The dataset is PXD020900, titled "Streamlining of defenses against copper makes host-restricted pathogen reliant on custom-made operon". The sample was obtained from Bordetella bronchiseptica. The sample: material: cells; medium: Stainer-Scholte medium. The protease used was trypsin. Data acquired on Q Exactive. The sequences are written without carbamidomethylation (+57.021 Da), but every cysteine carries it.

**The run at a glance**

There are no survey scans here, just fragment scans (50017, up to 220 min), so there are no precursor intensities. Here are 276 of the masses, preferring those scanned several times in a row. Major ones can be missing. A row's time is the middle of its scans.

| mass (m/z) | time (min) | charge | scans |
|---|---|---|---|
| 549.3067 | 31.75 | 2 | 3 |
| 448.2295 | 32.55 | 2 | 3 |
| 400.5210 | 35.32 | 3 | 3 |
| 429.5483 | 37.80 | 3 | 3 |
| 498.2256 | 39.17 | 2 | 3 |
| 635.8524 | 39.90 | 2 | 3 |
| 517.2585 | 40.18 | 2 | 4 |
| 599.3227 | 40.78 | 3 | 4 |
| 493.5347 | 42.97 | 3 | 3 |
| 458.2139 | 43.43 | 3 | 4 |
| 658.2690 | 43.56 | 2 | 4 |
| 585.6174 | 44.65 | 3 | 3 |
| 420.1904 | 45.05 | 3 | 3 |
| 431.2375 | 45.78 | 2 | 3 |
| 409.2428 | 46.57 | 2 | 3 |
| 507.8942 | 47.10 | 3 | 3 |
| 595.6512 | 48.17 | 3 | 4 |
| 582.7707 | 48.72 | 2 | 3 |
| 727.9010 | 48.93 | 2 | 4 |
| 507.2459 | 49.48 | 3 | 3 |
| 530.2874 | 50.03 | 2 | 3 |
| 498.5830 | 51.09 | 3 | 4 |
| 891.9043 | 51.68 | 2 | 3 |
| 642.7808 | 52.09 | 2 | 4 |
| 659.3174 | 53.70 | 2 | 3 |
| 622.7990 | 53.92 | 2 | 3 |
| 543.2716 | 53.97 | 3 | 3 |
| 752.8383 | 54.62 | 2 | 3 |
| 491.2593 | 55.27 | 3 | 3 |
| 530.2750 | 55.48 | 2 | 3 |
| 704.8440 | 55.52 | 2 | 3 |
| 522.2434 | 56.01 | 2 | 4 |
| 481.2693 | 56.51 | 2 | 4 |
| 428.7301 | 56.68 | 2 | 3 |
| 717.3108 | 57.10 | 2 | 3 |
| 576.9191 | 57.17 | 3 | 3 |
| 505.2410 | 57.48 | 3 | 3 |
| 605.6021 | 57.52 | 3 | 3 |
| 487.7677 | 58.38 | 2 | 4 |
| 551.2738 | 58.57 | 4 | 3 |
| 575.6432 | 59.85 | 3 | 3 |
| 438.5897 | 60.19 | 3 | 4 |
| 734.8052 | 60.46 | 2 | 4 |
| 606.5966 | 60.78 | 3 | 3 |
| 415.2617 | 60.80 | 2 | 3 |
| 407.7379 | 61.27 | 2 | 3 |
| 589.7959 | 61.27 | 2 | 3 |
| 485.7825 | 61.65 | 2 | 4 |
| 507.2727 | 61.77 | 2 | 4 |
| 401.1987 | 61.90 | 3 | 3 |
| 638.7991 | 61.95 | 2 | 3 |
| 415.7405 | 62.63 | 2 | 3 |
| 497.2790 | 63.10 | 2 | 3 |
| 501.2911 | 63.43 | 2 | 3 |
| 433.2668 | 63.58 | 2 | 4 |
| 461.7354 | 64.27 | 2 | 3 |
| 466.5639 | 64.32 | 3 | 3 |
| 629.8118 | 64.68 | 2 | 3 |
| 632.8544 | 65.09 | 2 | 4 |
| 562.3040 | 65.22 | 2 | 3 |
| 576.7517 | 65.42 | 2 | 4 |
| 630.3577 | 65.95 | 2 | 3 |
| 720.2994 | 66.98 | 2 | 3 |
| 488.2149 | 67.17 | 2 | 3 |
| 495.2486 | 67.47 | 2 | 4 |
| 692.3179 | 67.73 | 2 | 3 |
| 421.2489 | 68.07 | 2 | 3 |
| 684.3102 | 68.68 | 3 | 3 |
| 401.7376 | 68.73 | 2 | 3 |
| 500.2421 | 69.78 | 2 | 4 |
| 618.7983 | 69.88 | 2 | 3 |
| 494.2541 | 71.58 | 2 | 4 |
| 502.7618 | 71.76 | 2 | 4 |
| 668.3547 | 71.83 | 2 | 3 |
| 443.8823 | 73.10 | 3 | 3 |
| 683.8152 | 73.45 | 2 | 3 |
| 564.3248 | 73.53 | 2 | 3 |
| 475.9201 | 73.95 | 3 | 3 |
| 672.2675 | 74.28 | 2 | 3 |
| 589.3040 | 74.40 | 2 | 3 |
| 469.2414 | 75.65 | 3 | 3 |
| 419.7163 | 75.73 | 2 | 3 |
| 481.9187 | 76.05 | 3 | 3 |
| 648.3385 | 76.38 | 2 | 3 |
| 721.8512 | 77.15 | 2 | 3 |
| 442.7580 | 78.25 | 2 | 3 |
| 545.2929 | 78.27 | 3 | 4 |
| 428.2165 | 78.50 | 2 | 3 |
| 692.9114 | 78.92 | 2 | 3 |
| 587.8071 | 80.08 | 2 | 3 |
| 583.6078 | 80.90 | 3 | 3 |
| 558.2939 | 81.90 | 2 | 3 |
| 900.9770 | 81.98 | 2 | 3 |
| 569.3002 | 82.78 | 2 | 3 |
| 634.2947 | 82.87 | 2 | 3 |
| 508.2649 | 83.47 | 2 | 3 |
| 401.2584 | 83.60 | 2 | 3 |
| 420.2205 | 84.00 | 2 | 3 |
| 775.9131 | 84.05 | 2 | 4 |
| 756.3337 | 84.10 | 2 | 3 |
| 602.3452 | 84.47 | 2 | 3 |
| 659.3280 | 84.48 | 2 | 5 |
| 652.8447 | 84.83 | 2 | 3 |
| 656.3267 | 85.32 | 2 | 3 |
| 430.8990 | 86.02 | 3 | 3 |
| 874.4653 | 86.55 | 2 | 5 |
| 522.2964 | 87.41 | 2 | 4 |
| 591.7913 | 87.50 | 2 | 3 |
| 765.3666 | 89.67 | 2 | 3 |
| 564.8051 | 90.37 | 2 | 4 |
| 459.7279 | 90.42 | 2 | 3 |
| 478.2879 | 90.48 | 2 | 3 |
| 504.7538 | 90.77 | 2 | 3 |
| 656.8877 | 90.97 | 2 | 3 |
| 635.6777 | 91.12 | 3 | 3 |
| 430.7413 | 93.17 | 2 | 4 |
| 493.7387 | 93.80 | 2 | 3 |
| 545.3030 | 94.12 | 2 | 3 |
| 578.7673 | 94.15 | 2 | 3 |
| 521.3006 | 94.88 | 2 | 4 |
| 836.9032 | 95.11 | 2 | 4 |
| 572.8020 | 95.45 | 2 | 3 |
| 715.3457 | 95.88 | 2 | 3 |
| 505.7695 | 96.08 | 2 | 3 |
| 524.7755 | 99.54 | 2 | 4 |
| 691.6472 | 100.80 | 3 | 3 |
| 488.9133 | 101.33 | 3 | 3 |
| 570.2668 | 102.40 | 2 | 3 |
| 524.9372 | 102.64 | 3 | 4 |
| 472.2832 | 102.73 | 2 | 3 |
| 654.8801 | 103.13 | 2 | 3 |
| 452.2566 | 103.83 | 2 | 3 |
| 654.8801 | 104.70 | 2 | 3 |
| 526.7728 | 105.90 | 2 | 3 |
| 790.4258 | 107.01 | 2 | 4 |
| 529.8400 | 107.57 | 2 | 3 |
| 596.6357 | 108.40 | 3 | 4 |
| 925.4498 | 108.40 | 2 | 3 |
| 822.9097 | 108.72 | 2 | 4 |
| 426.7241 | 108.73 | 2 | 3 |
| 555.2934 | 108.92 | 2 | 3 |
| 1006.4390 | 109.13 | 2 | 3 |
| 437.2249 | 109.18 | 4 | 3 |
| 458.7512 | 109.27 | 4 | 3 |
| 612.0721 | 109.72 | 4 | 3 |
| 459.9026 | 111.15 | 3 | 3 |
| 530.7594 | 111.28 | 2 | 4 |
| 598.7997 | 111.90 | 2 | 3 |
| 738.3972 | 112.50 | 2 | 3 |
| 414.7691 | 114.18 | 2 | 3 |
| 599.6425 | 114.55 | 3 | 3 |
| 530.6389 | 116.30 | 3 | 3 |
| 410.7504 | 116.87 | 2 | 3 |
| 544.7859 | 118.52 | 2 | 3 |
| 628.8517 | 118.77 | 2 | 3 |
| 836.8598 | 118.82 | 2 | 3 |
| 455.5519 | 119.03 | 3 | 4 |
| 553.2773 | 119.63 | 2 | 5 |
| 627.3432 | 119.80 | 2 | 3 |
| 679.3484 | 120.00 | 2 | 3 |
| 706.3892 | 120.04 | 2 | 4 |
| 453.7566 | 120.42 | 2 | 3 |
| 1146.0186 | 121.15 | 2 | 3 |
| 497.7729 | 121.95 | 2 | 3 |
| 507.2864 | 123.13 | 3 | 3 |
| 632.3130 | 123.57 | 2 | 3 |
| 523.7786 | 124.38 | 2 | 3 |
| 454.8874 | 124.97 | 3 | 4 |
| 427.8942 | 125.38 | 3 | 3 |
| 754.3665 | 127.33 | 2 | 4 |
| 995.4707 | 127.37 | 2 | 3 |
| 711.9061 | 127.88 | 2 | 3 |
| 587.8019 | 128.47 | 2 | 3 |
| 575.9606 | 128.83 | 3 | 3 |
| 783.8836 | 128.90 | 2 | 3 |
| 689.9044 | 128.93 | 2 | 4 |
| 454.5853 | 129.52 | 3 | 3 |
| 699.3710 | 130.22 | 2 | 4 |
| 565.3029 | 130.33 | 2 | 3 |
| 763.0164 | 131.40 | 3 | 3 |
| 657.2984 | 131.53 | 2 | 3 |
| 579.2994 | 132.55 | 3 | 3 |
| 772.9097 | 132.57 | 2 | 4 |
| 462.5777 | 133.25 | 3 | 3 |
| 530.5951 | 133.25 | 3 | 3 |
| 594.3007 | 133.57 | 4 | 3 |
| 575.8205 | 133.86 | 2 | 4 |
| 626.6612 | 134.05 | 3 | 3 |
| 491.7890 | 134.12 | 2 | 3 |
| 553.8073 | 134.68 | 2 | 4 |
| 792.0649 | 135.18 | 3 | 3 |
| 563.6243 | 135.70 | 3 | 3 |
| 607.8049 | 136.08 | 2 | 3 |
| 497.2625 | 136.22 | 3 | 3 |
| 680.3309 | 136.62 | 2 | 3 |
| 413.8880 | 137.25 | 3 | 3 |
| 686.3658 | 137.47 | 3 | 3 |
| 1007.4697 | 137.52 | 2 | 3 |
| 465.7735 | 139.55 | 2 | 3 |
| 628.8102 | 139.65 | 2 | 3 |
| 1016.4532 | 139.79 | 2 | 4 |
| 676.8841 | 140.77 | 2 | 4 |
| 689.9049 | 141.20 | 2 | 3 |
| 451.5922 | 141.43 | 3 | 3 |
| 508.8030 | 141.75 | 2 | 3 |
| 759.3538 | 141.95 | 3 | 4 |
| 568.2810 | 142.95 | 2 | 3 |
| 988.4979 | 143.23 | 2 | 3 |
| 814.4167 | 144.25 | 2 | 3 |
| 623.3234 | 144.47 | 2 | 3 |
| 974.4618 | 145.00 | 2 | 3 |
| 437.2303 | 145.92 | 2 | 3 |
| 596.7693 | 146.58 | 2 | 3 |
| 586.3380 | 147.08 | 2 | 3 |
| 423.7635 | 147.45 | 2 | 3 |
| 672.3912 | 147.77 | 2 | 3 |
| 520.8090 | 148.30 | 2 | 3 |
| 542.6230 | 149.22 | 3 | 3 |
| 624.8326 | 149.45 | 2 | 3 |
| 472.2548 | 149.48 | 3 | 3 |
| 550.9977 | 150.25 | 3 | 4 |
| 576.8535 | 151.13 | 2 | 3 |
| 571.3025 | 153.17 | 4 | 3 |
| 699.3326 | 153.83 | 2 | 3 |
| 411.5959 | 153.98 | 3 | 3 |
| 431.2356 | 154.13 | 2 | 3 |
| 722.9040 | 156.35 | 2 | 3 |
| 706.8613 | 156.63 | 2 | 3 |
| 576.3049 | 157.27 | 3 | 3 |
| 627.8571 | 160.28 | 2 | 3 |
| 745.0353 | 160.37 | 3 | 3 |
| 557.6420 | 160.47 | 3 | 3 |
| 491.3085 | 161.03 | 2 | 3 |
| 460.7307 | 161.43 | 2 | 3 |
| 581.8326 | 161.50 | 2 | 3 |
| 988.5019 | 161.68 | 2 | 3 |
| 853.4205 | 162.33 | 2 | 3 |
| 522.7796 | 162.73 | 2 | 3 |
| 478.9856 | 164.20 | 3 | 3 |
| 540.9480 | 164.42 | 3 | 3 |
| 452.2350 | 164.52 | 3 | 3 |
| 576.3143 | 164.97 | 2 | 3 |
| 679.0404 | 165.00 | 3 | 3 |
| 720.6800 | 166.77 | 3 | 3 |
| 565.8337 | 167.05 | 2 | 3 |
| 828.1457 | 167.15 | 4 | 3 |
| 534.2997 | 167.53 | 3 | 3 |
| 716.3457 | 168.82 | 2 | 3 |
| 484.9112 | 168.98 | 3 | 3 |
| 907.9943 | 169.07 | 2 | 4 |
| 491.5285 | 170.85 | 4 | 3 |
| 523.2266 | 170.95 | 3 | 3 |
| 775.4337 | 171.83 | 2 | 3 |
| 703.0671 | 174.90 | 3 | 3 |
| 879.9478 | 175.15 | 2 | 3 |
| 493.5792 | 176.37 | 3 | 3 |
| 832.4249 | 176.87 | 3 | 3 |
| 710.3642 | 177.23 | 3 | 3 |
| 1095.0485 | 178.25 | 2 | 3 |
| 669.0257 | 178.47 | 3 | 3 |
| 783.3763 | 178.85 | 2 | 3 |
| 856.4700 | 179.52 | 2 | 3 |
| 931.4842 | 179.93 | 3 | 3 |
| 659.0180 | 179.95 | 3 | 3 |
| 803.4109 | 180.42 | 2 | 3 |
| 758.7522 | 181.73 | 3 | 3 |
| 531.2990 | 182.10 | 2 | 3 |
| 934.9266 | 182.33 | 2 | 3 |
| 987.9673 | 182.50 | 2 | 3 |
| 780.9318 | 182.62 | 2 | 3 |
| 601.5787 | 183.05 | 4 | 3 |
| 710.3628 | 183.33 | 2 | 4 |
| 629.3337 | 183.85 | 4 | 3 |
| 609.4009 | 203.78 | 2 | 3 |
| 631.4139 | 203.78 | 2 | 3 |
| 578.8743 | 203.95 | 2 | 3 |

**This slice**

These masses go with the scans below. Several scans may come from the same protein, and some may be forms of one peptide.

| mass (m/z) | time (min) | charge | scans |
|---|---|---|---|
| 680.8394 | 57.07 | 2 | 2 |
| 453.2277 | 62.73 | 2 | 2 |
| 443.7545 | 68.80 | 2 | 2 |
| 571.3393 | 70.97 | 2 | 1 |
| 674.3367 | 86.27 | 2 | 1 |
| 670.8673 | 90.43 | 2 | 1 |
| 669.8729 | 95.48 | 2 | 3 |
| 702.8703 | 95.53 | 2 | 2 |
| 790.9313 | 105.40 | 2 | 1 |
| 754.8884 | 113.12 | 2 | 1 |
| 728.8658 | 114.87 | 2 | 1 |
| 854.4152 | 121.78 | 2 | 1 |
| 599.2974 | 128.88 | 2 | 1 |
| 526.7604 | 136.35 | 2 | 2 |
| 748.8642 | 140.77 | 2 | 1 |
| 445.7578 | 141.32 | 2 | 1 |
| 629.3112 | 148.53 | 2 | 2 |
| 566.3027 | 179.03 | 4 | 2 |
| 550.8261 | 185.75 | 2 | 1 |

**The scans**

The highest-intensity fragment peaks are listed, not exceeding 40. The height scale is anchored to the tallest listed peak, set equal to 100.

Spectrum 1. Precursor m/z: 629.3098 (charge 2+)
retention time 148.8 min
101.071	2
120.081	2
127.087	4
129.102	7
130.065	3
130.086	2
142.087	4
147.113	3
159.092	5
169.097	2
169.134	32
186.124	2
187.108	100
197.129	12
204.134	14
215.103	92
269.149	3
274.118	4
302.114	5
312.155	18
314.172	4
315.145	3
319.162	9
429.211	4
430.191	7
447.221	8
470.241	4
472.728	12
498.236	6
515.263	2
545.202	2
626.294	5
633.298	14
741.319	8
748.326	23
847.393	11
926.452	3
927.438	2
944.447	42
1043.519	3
Ion assignments: 101.071 is immonium Q | 129.102 is y1-H2O | 130.086 is y1-NH3 | 147.113 is y1 | 159.092 is immonium W | 169.134 is internal VP-CO | 186.124 is y2-H2O | 187.108 is a2 | 197.129 is internal VP | 204.134 is y2 | 215.103 is b2 | 274.118 is internal DW-CO | 302.114 is internal DW | 312.155 is internal PVD | 314.172 is b3 | 315.145 is internal WQ | 319.162 is y3 | 429.211 is y4-H2O | 430.191 is y4-NH3 | 447.221 is y4 | 472.728 is y8 2+ | 498.236 is internal PVDW | 545.202 is internal DWQD | 626.294 is internal PVDWQ | 633.298 is y5 | 741.319 is internal PVDWQD | 748.326 is y6 | 847.393 is y7 | 944.447 is y8 | 1043.519 is y9
Sequence: DVVPVDWQDGK
Match probability: 99%
Protein: Chaperone protein ClpB (clpB, Q7WHB6)

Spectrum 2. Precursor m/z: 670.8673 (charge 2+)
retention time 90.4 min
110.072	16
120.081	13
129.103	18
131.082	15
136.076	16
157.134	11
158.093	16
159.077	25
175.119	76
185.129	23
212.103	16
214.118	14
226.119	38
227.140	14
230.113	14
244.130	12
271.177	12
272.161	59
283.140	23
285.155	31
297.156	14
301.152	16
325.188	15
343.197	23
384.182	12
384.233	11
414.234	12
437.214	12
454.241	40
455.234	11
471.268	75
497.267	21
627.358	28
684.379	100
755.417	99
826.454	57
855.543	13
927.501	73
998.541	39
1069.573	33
Ion assignments: 131.082 is a2 | 157.134 is internal AI-CO | 158.093 is y1-NH3 | 159.077 is b2 | 175.119 is y1 | 185.129 is internal AI | 214.118 is internal GGV | 226.119 is internal PQ | 244.130 is internal AAT | 272.161 is b3 | 285.155 is internal AGGV | 297.156 is internal PQA | 301.152 is internal TAAG | 325.188 is b4-H2O | 343.197 is b4 | 414.234 is b5 | 454.241 is y4-NH3 | 471.268 is y4 | 497.267 is b6-H2O | 627.358 is y6 | 684.379 is y7 | 755.417 is y8 | 826.454 is y9 | 927.501 is y10 | 998.541 is y11 | 1069.573 is y12
Sequence: SAIAATAAGGVPQAR
Match probability: 99%
Protein: N-acetyltransferase YedL (L490_4867, A0ABR4RGG4)

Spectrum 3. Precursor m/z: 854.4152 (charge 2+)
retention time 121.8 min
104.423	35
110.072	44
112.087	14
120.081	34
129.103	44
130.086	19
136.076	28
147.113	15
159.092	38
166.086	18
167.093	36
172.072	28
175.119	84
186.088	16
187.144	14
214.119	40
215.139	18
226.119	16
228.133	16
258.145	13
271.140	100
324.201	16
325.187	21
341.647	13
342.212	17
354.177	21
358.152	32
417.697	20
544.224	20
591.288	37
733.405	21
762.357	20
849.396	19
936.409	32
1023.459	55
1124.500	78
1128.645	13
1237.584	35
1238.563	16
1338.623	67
Ion assignments: 112.087 is immonium R-NH3 | 120.081 is immonium F | 172.072 is internal NG | 175.119 is y1 | 187.144 is internal TL-CO | 214.119 is b2 | 215.139 is internal TL | 258.145 is internal GVT | 271.140 is b3 | 591.288 is y5 | 762.357 is y7 | 849.396 is y8 | 936.409 is y9 | 1023.459 is y10 | 1124.500 is y11 | 1237.584 is y12 | 1338.623 is y13
Sequence: VNGVTLTSSSGNPGFDR
Match probability: 99%
Protein: Protein TolA (tolA, A0ABR4RJF9)

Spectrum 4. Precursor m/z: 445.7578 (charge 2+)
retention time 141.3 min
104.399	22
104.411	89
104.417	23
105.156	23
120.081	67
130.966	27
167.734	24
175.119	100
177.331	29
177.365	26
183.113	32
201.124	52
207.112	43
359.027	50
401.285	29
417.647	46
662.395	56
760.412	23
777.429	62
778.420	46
Ion assignments: 120.081 is immonium F | 175.119 is y1 | 201.124 is a2 | 401.285 is y3 | 662.395 is y5 | 760.412 is y6-NH3 | 777.429 is y6
Sequence: IDNFLLR
Match probability: 98%
Protein: Pseudouridine synthase (L490_3544, A0ABR4RJ82)

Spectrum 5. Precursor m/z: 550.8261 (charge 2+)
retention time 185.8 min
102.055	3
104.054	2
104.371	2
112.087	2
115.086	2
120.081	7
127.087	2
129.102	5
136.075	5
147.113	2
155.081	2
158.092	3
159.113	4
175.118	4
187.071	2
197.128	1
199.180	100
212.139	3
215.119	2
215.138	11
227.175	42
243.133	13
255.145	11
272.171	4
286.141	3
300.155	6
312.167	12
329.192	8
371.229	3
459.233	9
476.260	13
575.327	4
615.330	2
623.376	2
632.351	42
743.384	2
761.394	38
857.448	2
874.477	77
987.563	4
Ion assignments: 102.055 is immonium E | 112.087 is immonium R-NH3 | 120.081 is immonium F | 127.087 is internal GP-CO | 155.081 is internal GP | 158.092 is y1-NH3 | 175.118 is y1 | 187.071 is internal EG | 199.180 is a2 | 215.138 is internal LE-CO | 227.175 is b2 | 243.133 is internal LE | 255.145 is y2-NH3 | 272.171 is y2 | 286.141 is internal EGV | 300.155 is internal LEG | 312.167 is y3-NH3 | 329.192 is y3 | 459.233 is y4-NH3 | 476.260 is y4 | 575.327 is y5 | 615.330 is y6-NH3 | 632.351 is y6 | 743.384 is y7-H2O | 761.394 is y7 | 857.448 is y8-NH3 | 874.477 is y8 | 987.563 is y9
Sequence: LILEGVFGPR
Match probability: 99%
Protein: Chaperone protein ClpB (clpB, Q7WHB6)

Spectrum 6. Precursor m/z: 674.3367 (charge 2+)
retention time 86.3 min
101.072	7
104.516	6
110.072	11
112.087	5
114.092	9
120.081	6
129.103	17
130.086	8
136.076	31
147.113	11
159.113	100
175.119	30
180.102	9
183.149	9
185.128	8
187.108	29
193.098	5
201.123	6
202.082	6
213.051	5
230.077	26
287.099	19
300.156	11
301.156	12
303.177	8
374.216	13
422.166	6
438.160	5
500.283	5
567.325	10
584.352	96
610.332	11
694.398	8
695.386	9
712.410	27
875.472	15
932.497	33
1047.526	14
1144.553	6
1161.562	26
Ion assignments: 101.072 is immonium Q | 112.087 is immonium R-NH3 | 136.076 is immonium Y | 159.113 is a2 | 175.119 is y1 | 185.128 is internal LA | 187.108 is b2 | 202.082 is internal ND-CO | 230.077 is internal ND | 287.099 is internal NDG | 301.156 is b3 | 303.177 is y2 | 374.216 is y3 | 567.325 is y5-NH3 | 584.352 is y5 | 695.386 is y6-NH3 | 712.410 is y6 | 875.472 is y7 | 932.497 is y8 | 1047.526 is y9 | 1144.553 is y10-NH3 | 1161.562 is y10
Sequence: SVNDGYQPLAQR
Match probability: 99%
Protein: N-acetyltransferase YedL (L490_4867, A0ABR4RGG4)

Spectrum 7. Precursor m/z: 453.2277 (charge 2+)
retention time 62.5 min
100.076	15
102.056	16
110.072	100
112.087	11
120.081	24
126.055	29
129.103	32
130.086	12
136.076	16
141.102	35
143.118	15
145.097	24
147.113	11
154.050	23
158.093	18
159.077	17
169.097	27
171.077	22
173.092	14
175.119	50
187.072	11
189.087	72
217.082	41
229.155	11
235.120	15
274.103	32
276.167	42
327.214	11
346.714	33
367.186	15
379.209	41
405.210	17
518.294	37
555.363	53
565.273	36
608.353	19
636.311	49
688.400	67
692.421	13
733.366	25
Ion assignments: 112.087 is immonium R-NH3 | 120.081 is immonium F | 145.097 is a2 | 158.093 is y1-NH3 | 173.092 is b2 | 175.119 is y1 | 367.186 is y7 2+ | 379.209 is y3 | 565.273 is y5 | 636.311 is y6 | 733.366 is y7
Sequence: ATPAADFGR
Match probability: 99%
Protein: Tripartite tricarboxylate transporter family receptor (L490_4548, A0ABR4RL05)
Likely interfering peptide: SEGLIETR (2+, m/z 452.74): 217.082 is b2 | 274.103 is b3 | 276.167 is y2 | 405.210 is y3 | 518.294 is y4 | 688.400 is y6

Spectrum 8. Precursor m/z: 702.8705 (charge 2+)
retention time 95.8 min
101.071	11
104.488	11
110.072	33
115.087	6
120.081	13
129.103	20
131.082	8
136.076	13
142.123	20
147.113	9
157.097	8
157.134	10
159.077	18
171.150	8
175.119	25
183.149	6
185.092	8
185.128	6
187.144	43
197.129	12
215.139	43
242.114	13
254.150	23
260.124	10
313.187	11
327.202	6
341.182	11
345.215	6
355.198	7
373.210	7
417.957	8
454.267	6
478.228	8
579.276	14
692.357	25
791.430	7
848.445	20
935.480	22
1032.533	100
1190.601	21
Ion assignments: 129.103 is internal GV-CO | 131.082 is internal TG-CO | 157.097 is internal GV | 159.077 is internal TG | 175.119 is y1 | 185.092 is internal PS | 187.144 is a2 | 197.129 is b2-H2O | 215.139 is b2 | 242.114 is internal PSG | 254.150 is b3-H2O | 260.124 is internal TGT | 341.182 is internal PSGV | 345.215 is a4 | 355.198 is b4-H2O | 373.210 is b4 | 454.267 is internal PSGVI | 478.228 is y4 | 579.276 is y5 | 692.357 is y6 | 791.430 is y7 | 848.445 is y8 | 935.480 is y9 | 1032.533 is y10 | 1190.601 is y12
Sequence: LTGTPSGVITSSER
Match probability: 99%
Protein: N-acetyltransferase YedL (L490_4867, A0ABR4RGG4)

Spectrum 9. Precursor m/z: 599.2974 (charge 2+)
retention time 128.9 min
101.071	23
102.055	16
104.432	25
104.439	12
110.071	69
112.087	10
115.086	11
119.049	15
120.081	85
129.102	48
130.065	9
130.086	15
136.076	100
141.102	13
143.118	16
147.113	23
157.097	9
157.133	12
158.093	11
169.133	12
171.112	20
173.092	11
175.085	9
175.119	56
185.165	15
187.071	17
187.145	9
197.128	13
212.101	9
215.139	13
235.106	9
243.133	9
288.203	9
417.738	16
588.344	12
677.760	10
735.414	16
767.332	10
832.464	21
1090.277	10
Ion assignments: none
Sequence: unidentified

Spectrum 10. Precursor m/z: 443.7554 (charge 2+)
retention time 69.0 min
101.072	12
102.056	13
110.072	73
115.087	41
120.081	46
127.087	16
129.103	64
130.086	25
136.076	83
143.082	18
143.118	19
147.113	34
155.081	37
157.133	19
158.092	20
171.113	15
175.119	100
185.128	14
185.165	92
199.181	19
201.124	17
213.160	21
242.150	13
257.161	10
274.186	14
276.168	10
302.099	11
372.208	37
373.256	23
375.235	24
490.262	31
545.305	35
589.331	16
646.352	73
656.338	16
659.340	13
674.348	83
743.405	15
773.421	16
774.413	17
Ion assignments: 102.056 is immonium E | 158.092 is y1-NH3 | 175.119 is y1 | 185.165 is a2 | 213.160 is b2 | 257.161 is y2-NH3 | 274.186 is y2 | 302.099 is internal EGD | 373.256 is y3 | 545.305 is y5 | 656.338 is y6-H2O | 674.348 is y6 | 773.421 is y7
Sequence: LVEGDVVR
Match probability: 99%
Protein: Pseudouridine synthase (L490_3544, A0ABR4RJ82)

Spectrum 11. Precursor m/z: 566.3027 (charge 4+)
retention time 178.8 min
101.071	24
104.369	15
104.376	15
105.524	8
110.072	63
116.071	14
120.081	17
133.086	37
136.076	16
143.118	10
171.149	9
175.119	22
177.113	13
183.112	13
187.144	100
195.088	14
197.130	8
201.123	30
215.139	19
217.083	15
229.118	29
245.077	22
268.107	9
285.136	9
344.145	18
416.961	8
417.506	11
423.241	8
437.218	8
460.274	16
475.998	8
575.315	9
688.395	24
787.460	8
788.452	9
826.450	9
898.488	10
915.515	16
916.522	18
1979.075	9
Ion assignments: 101.071 is immonium Q | 110.072 is immonium H | 120.081 is immonium F | 175.119 is y1 | 201.123 is a2 | 229.118 is b2 | 344.145 is internal DEV | 575.315 is y5 | 688.395 is y6
Sequence: IDEVVVFHGLEAQHIESIAR
Match probability: 60%
Protein: Chaperone protein ClpB (clpB, Q7WHB6), if the peptide is right

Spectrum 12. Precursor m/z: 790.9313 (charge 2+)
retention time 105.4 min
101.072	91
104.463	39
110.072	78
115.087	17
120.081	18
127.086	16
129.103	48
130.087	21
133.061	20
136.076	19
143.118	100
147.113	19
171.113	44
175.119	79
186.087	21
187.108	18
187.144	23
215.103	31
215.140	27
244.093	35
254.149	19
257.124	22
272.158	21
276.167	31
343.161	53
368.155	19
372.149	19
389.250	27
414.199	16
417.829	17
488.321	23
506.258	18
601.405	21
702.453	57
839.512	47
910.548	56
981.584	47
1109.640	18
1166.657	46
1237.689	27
Ion assignments: 101.072 is immonium Q | 110.072 is immonium H | 175.119 is y1 | 186.087 is internal GQ | 187.108 is a2 | 187.144 is internal TI-CO | 215.103 is b2 | 215.140 is internal TI | 244.093 is internal DQ | 257.124 is internal QAG | 343.161 is b3 | 372.149 is internal DQAG | 389.250 is y3 | 414.199 is b4 | 488.321 is y4 | 601.405 is y5 | 702.453 is y6 | 839.512 is y7 | 910.548 is y8 | 981.584 is y9 | 1109.640 is y10 | 1166.657 is y11 | 1237.689 is y12
Sequence: VDQAGQAAHTIVTLR with an M+1 precursor
Match probability: 99%
Protein: Pseudouridine synthase (L490_3544, A0ABR4RJ82)

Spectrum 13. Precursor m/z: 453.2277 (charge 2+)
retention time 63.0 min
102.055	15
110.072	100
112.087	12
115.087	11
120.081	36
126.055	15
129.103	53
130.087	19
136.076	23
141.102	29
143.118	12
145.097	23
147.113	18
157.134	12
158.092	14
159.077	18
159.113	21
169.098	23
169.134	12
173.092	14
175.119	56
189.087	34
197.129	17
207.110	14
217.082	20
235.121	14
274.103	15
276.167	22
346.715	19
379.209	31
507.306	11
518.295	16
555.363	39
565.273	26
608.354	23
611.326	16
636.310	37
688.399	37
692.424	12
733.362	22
Same precursor as scan 7. Recurring here: that scan's b2, y1, y3, y5, y6 and y7.
Ion assignments: 112.087 is immonium R-NH3 | 120.081 is immonium F | 145.097 is a2 | 158.092 is y1-NH3 | 173.092 is b2 | 175.119 is y1 | 379.209 is y3 | 565.273 is y5 | 636.310 is y6 | 733.362 is y7
Sequence: ATPAADFGR
Match probability: 99%
Protein: Tripartite tricarboxylate transporter family receptor (L490_4548, A0ABR4RL05)

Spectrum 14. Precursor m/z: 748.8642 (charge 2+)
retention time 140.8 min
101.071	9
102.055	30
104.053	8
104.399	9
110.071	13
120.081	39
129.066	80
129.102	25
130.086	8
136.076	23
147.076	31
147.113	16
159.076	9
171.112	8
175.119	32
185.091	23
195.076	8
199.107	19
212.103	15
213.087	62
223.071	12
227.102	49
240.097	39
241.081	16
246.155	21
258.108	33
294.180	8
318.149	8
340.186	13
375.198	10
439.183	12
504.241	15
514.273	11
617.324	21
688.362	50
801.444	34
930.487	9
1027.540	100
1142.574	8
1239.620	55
Ion assignments: 101.071 is immonium Q | 102.055 is a1 | 175.119 is y1 | 185.091 is internal PD-CO | 199.107 is internal PE-CO | 213.087 is internal PD | 227.102 is internal PE | 240.097 is b2-H2O | 241.081 is b2-NH3 | 246.155 is y2 | 258.108 is b2 | 340.186 is internal PEI | 375.198 is y3 | 439.183 is internal PDPE | 504.241 is y4 | 514.273 is y9 2+ | 617.324 is y5 | 688.362 is y6 | 801.444 is y7 | 930.487 is y8 | 1027.540 is y9 | 1142.574 is y10 | 1239.620 is y11
Sequence: EQPDPEIALEEAR
Match probability: 99%
Protein: Protein TolA (tolA, A0ABR4RJF9)

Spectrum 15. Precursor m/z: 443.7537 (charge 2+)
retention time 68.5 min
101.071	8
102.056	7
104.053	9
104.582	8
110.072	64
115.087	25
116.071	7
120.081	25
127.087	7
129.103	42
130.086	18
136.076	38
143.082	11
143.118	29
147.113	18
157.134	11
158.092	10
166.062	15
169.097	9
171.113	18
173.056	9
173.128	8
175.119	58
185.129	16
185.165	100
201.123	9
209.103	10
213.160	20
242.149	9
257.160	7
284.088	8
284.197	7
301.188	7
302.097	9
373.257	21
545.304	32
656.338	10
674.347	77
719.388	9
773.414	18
The same precursor as scan 10. The peaks in common include that scan's b2, y1, y3, y5, y6 and y7.
Ion assignments: 102.056 is immonium E | 158.092 is y1-NH3 | 173.056 is internal GD | 175.119 is y1 | 185.165 is a2 | 213.160 is b2 | 257.160 is y2-NH3 | 284.088 is internal EGD-H2O | 302.097 is internal EGD | 373.257 is y3 | 545.304 is y5 | 656.338 is y6-H2O | 674.347 is y6 | 773.414 is y7
Sequence: LVEGDVVR
Match probability: 99%
Protein: Pseudouridine synthase (L490_3544, A0ABR4RJ82)

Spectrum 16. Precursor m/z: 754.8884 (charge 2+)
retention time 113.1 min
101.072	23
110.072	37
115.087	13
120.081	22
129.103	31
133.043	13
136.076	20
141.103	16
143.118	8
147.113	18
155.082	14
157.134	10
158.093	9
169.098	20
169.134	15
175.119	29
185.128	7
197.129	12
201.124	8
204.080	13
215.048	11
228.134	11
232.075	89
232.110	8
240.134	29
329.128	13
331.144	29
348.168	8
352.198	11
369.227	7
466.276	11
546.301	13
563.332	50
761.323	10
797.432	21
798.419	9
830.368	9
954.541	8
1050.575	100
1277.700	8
Ion assignments: 101.072 is immonium Q | 133.043 is immonium C(cam) | 136.076 is immonium Y | 155.082 is internal PG | 158.093 is y1-NH3 | 175.119 is y1 | 204.080 is a2 | 228.134 is internal VQ | 232.075 is b2 | 331.144 is b3 | 352.198 is y3-NH3 | 369.227 is y3 | 466.276 is y4 | 546.301 is y5-NH3 | 563.332 is y5 | 797.432 is y7 | 1050.575 is y10 | 1277.700 is y12
Sequence: ACVQPGVAYPPPPR
Match probability: 99%
Protein: Protein TolA (tolA, A0ABR4RJF9)

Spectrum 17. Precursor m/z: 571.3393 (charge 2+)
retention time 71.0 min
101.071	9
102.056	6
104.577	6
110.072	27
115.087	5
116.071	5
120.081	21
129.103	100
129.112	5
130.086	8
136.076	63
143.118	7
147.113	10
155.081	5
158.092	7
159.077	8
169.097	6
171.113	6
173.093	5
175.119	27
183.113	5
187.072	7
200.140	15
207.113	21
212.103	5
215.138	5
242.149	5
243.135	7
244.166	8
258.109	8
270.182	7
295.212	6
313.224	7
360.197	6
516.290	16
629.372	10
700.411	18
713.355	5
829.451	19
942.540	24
Ion assignments: 102.056 is immonium E | 129.112 is immonium R | 158.092 is y1-NH3 | 175.119 is y1 | 183.113 is b2-NH3 | 200.140 is b2 | 242.149 is internal ALG | 270.182 is internal LGV | 295.212 is b3-H2O | 313.224 is b3 | 360.197 is y3 | 516.290 is y5 | 629.372 is y6 | 700.411 is y7 | 829.451 is y8 | 942.540 is y9
Sequence: AKLEALGVNAR
Match probability: 99%
Protein: Tripartite tricarboxylate transporter family receptor (L490_4548, A0ABR4RL05)

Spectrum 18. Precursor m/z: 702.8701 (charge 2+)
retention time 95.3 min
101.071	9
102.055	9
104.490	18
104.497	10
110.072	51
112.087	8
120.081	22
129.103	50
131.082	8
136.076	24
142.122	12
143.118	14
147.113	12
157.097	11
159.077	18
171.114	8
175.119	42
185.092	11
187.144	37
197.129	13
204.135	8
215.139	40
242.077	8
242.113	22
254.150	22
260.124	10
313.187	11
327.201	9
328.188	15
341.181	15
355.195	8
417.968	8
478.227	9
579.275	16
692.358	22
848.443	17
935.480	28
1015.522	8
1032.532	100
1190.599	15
The same precursor as scan 8. The peaks in common include that scan's y1, y4, y5, y6, y8, y9, y10 and y12.
Ion assignments: 102.055 is immonium E | 112.087 is immonium R-NH3 | 129.103 is internal GV-CO | 131.082 is internal TG-CO | 157.097 is internal GV | 159.077 is internal TG | 175.119 is y1 | 185.092 is internal PS | 187.144 is a2 | 197.129 is b2-H2O | 215.139 is b2 | 242.113 is internal PSG | 254.150 is b3-H2O | 260.124 is internal TGT | 341.181 is internal PSGV | 355.195 is b4-H2O | 478.227 is y4 | 579.275 is y5 | 692.358 is y6 | 848.443 is y8 | 935.480 is y9 | 1032.532 is y10 | 1190.599 is y12
Sequence: LTGTPSGVITSSER
Match probability: 99%
Protein: N-acetyltransferase YedL (L490_4867, A0ABR4RGG4)

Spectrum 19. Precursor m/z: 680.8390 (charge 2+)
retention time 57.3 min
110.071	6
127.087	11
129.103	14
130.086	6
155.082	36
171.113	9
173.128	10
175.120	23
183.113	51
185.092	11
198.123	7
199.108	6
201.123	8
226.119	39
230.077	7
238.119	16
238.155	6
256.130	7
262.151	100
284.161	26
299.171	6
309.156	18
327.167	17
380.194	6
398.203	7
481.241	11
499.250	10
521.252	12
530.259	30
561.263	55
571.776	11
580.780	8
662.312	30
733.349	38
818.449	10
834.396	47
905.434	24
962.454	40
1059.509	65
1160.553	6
Ion assignments: 127.087 is internal PG-CO | 155.082 is internal PG | 171.113 is internal TP-CO | 173.128 is a2 | 175.120 is y1 | 183.113 is b2-H2O | 185.092 is internal PS | 199.108 is internal TP | 201.123 is b2 | 226.119 is internal PGA | 238.119 is internal TPG-H2O | 256.130 is internal TPG | 262.151 is y2 | 284.161 is b3-H2O | 327.167 is internal TPGA | 398.203 is internal PGATA | 499.250 is internal PGATAT | 521.252 is y11-H2O 2+ | 530.259 is y11 2+ | 561.263 is y5 | 571.776 is y12-H2O 2+ | 580.780 is y12 2+ | 662.312 is y6 | 733.349 is y7 | 834.396 is y8 | 905.434 is y9 | 962.454 is y10 | 1059.509 is y11 | 1160.553 is y12
Sequence: VTTPGATATPSDSR
Match probability: 99%
Protein: N-acetyltransferase YedL (L490_4867, A0ABR4RGG4)

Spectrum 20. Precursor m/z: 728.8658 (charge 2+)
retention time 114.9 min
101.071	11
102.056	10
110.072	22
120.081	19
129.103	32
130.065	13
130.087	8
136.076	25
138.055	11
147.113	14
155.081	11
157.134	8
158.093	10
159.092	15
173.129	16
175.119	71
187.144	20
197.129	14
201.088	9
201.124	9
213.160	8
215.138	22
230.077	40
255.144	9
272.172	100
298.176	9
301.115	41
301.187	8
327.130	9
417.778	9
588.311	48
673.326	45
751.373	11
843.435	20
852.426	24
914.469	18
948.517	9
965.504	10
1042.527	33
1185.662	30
Ion assignments: 158.093 is y1-NH3 | 175.119 is y1 | 230.077 is b2 | 301.115 is b3 | 673.326 is y7 | 843.435 is y9 | 914.469 is y10 | 1042.527 is y12
Sequence: NDALGAAGIPGGTADR with an M+1 precursor
Match probability: 90%
Protein: Protein TolA (tolA, A0ABR4RJF9)

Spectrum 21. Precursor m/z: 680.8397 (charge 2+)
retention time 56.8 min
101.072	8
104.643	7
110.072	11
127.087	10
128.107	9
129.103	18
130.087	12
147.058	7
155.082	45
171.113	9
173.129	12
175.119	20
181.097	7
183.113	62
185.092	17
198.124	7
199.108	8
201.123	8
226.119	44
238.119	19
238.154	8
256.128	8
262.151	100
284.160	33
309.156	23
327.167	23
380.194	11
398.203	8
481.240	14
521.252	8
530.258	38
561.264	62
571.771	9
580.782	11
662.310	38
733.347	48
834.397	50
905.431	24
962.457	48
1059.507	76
The same precursor as scan 19. The peaks in common include that scan's y6, y7, y8, y9, y10, y11, y11 2+ and y12 2+.
Ion assignments: 127.087 is internal PG-CO | 155.082 is internal PG | 171.113 is internal TP-CO | 173.129 is a2 | 175.119 is y1 | 181.097 is internal TP-H2O | 183.113 is b2-H2O | 185.092 is internal PS | 199.108 is internal TP | 201.123 is b2 | 226.119 is internal PGA | 238.119 is internal TPG-H2O | 256.128 is internal TPG | 262.151 is y2 | 284.160 is b3-H2O | 327.167 is internal TPGA | 398.203 is internal PGATA | 521.252 is y11-H2O 2+ | 530.258 is y11 2+ | 561.264 is y5 | 571.771 is y12-H2O 2+ | 580.782 is y12 2+ | 662.310 is y6 | 733.347 is y7 | 834.397 is y8 | 905.431 is y9 | 962.457 is y10 | 1059.507 is y11
Sequence: VTTPGATATPSDSR
Match probability: 99%
Protein: N-acetyltransferase YedL (L490_4867, A0ABR4RGG4)

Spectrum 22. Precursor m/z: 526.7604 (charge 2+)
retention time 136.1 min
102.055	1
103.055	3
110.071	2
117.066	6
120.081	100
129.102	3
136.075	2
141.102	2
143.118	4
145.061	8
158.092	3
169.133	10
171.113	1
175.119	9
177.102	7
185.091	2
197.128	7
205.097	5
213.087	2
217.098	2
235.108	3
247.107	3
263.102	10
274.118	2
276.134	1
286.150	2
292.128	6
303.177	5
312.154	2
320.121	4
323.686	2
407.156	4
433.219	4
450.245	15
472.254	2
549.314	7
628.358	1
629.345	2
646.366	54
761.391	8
Ion assignments: 117.066 is a2 | 120.081 is immonium F | 145.061 is b2 | 158.092 is y1-NH3 | 169.133 is internal PV-CO | 175.119 is y1 | 177.102 is internal GF-CO | 185.091 is internal DP-CO | 197.128 is internal PV | 205.097 is internal GF | 213.087 is internal DP | 235.108 is internal FD-CO | 263.102 is internal FD | 274.118 is b3-H2O | 276.134 is internal FGA | 286.150 is y3-NH3 | 292.128 is b3 | 303.177 is y3 | 312.154 is internal DPV | 320.121 is internal GFD | 323.686 is y6 2+ | 407.156 is b4 | 433.219 is y4-NH3 | 450.245 is y4 | 472.254 is internal PVFGA | 549.314 is y5 | 629.345 is y6-NH3 | 646.366 is y6 | 761.391 is y7
Sequence: SGFDPVFGAR
Match probability: 99%
Protein: Chaperone protein ClpB (clpB, Q7WHB6)

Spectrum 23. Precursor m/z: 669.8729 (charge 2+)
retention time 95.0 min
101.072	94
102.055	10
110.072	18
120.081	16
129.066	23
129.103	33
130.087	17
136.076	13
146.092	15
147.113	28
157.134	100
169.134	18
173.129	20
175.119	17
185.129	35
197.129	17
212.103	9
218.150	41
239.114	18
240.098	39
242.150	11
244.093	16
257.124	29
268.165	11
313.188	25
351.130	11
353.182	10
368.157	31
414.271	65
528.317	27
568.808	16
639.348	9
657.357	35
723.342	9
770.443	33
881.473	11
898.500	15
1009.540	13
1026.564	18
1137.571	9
Ion assignments: 101.072 is immonium Q | 102.055 is immonium E | 129.103 is y1-H2O | 130.087 is y1-NH3 | 147.113 is y1 | 157.134 is a2 | 169.134 is internal PV-CO | 185.129 is b2 | 197.129 is internal PV | 212.103 is internal NP | 218.150 is y2 | 242.150 is internal IQ | 244.093 is internal EN | 257.124 is internal QQ | 268.165 is internal PVA | 313.188 is b3 | 414.271 is y4 | 528.317 is y5 | 568.808 is y10-H2O 2+ | 639.348 is y6-H2O | 657.357 is y6 | 770.443 is y7 | 881.473 is y8-NH3 | 898.500 is y8 | 1009.540 is y9-NH3 | 1026.564 is y9
Sequence: AIQQQIENPVAK
Match probability: 99%
Protein: Chaperone protein ClpB (clpB, Q7WHB6)

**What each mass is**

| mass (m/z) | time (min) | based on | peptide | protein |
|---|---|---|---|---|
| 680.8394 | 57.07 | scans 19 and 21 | VTTPGATATPSDSR | N-acetyltransferase YedL (A0ABR4RGG4) |
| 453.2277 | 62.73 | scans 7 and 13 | ATPAADFGR | Tripartite tricarboxylate transporter family receptor (A0ABR4RL05) |
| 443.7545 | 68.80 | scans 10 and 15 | LVEGDVVR | Pseudouridine synthase (A0ABR4RJ82) |
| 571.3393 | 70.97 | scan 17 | AKLEALGVNAR | Tripartite tricarboxylate transporter family receptor (A0ABR4RL05) |
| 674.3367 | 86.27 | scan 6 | SVNDGYQPLAQR | N-acetyltransferase YedL (A0ABR4RGG4) |
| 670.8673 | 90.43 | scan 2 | SAIAATAAGGVPQAR | N-acetyltransferase YedL (A0ABR4RGG4) |
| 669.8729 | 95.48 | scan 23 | AIQQQIENPVAK | clpB |
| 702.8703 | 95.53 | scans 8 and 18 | LTGTPSGVITSSER | N-acetyltransferase YedL (A0ABR4RGG4) |
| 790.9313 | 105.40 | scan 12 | VDQAGQAAHTIVTLR with an M+1 precursor | Pseudouridine synthase (A0ABR4RJ82) |
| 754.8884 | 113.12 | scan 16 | ACVQPGVAYPPPPR | tolA |
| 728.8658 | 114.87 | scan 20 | NDALGAAGIPGGTADR with an M+1 precursor | tolA |
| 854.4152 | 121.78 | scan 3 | VNGVTLTSSSGNPGFDR | tolA |
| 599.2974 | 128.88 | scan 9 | not assigned | - |
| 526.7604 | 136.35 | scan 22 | SGFDPVFGAR | clpB |
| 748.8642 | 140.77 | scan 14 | EQPDPEIALEEAR | tolA |
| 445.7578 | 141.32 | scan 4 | IDNFLLR | Pseudouridine synthase (A0ABR4RJ82) |
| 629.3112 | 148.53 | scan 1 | DVVPVDWQDGK | clpB |
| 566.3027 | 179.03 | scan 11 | IDEVVVFHGLEAQHIESIAR (uncertain) | clpB, if the peptide is right |
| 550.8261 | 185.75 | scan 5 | LILEGVFGPR | clpB |

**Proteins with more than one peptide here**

- Scans 1, 5, 22 and 23: 4 peptides of Chaperone protein ClpB (clpB, Q7WHB6). These scans cover residues 811-820 and 825-857 of its 865 residues. Scan 11 may belong here too.
- Scans 2, 6, 8, 18, 19 and 21: 4 peptides of N-acetyltransferase YedL (L490_4867, A0ABR4RGG4). These scans cover residues 92-106, 207-218 and 314-341 of its 476 residues.
- Scans 3, 14, 16 and 20: 4 peptides of Protein TolA (tolA, A0ABR4RJF9). These scans cover residues 116-128, 260-275, 292-305 and 325-341 of its 373 residues.
- Scans 4, 10, 12 and 15: 3 peptides of Pseudouridine synthase (L490_3544, A0ABR4RJ82). These scans cover residues 33-39, 71-78 and 214-228 of its 321 residues.
- Scans 7, 13 and 17: 2 peptides of Tripartite tricarboxylate transporter family receptor (L490_4548, A0ABR4RL05). These scans cover residues 285-304 of its 325 residues.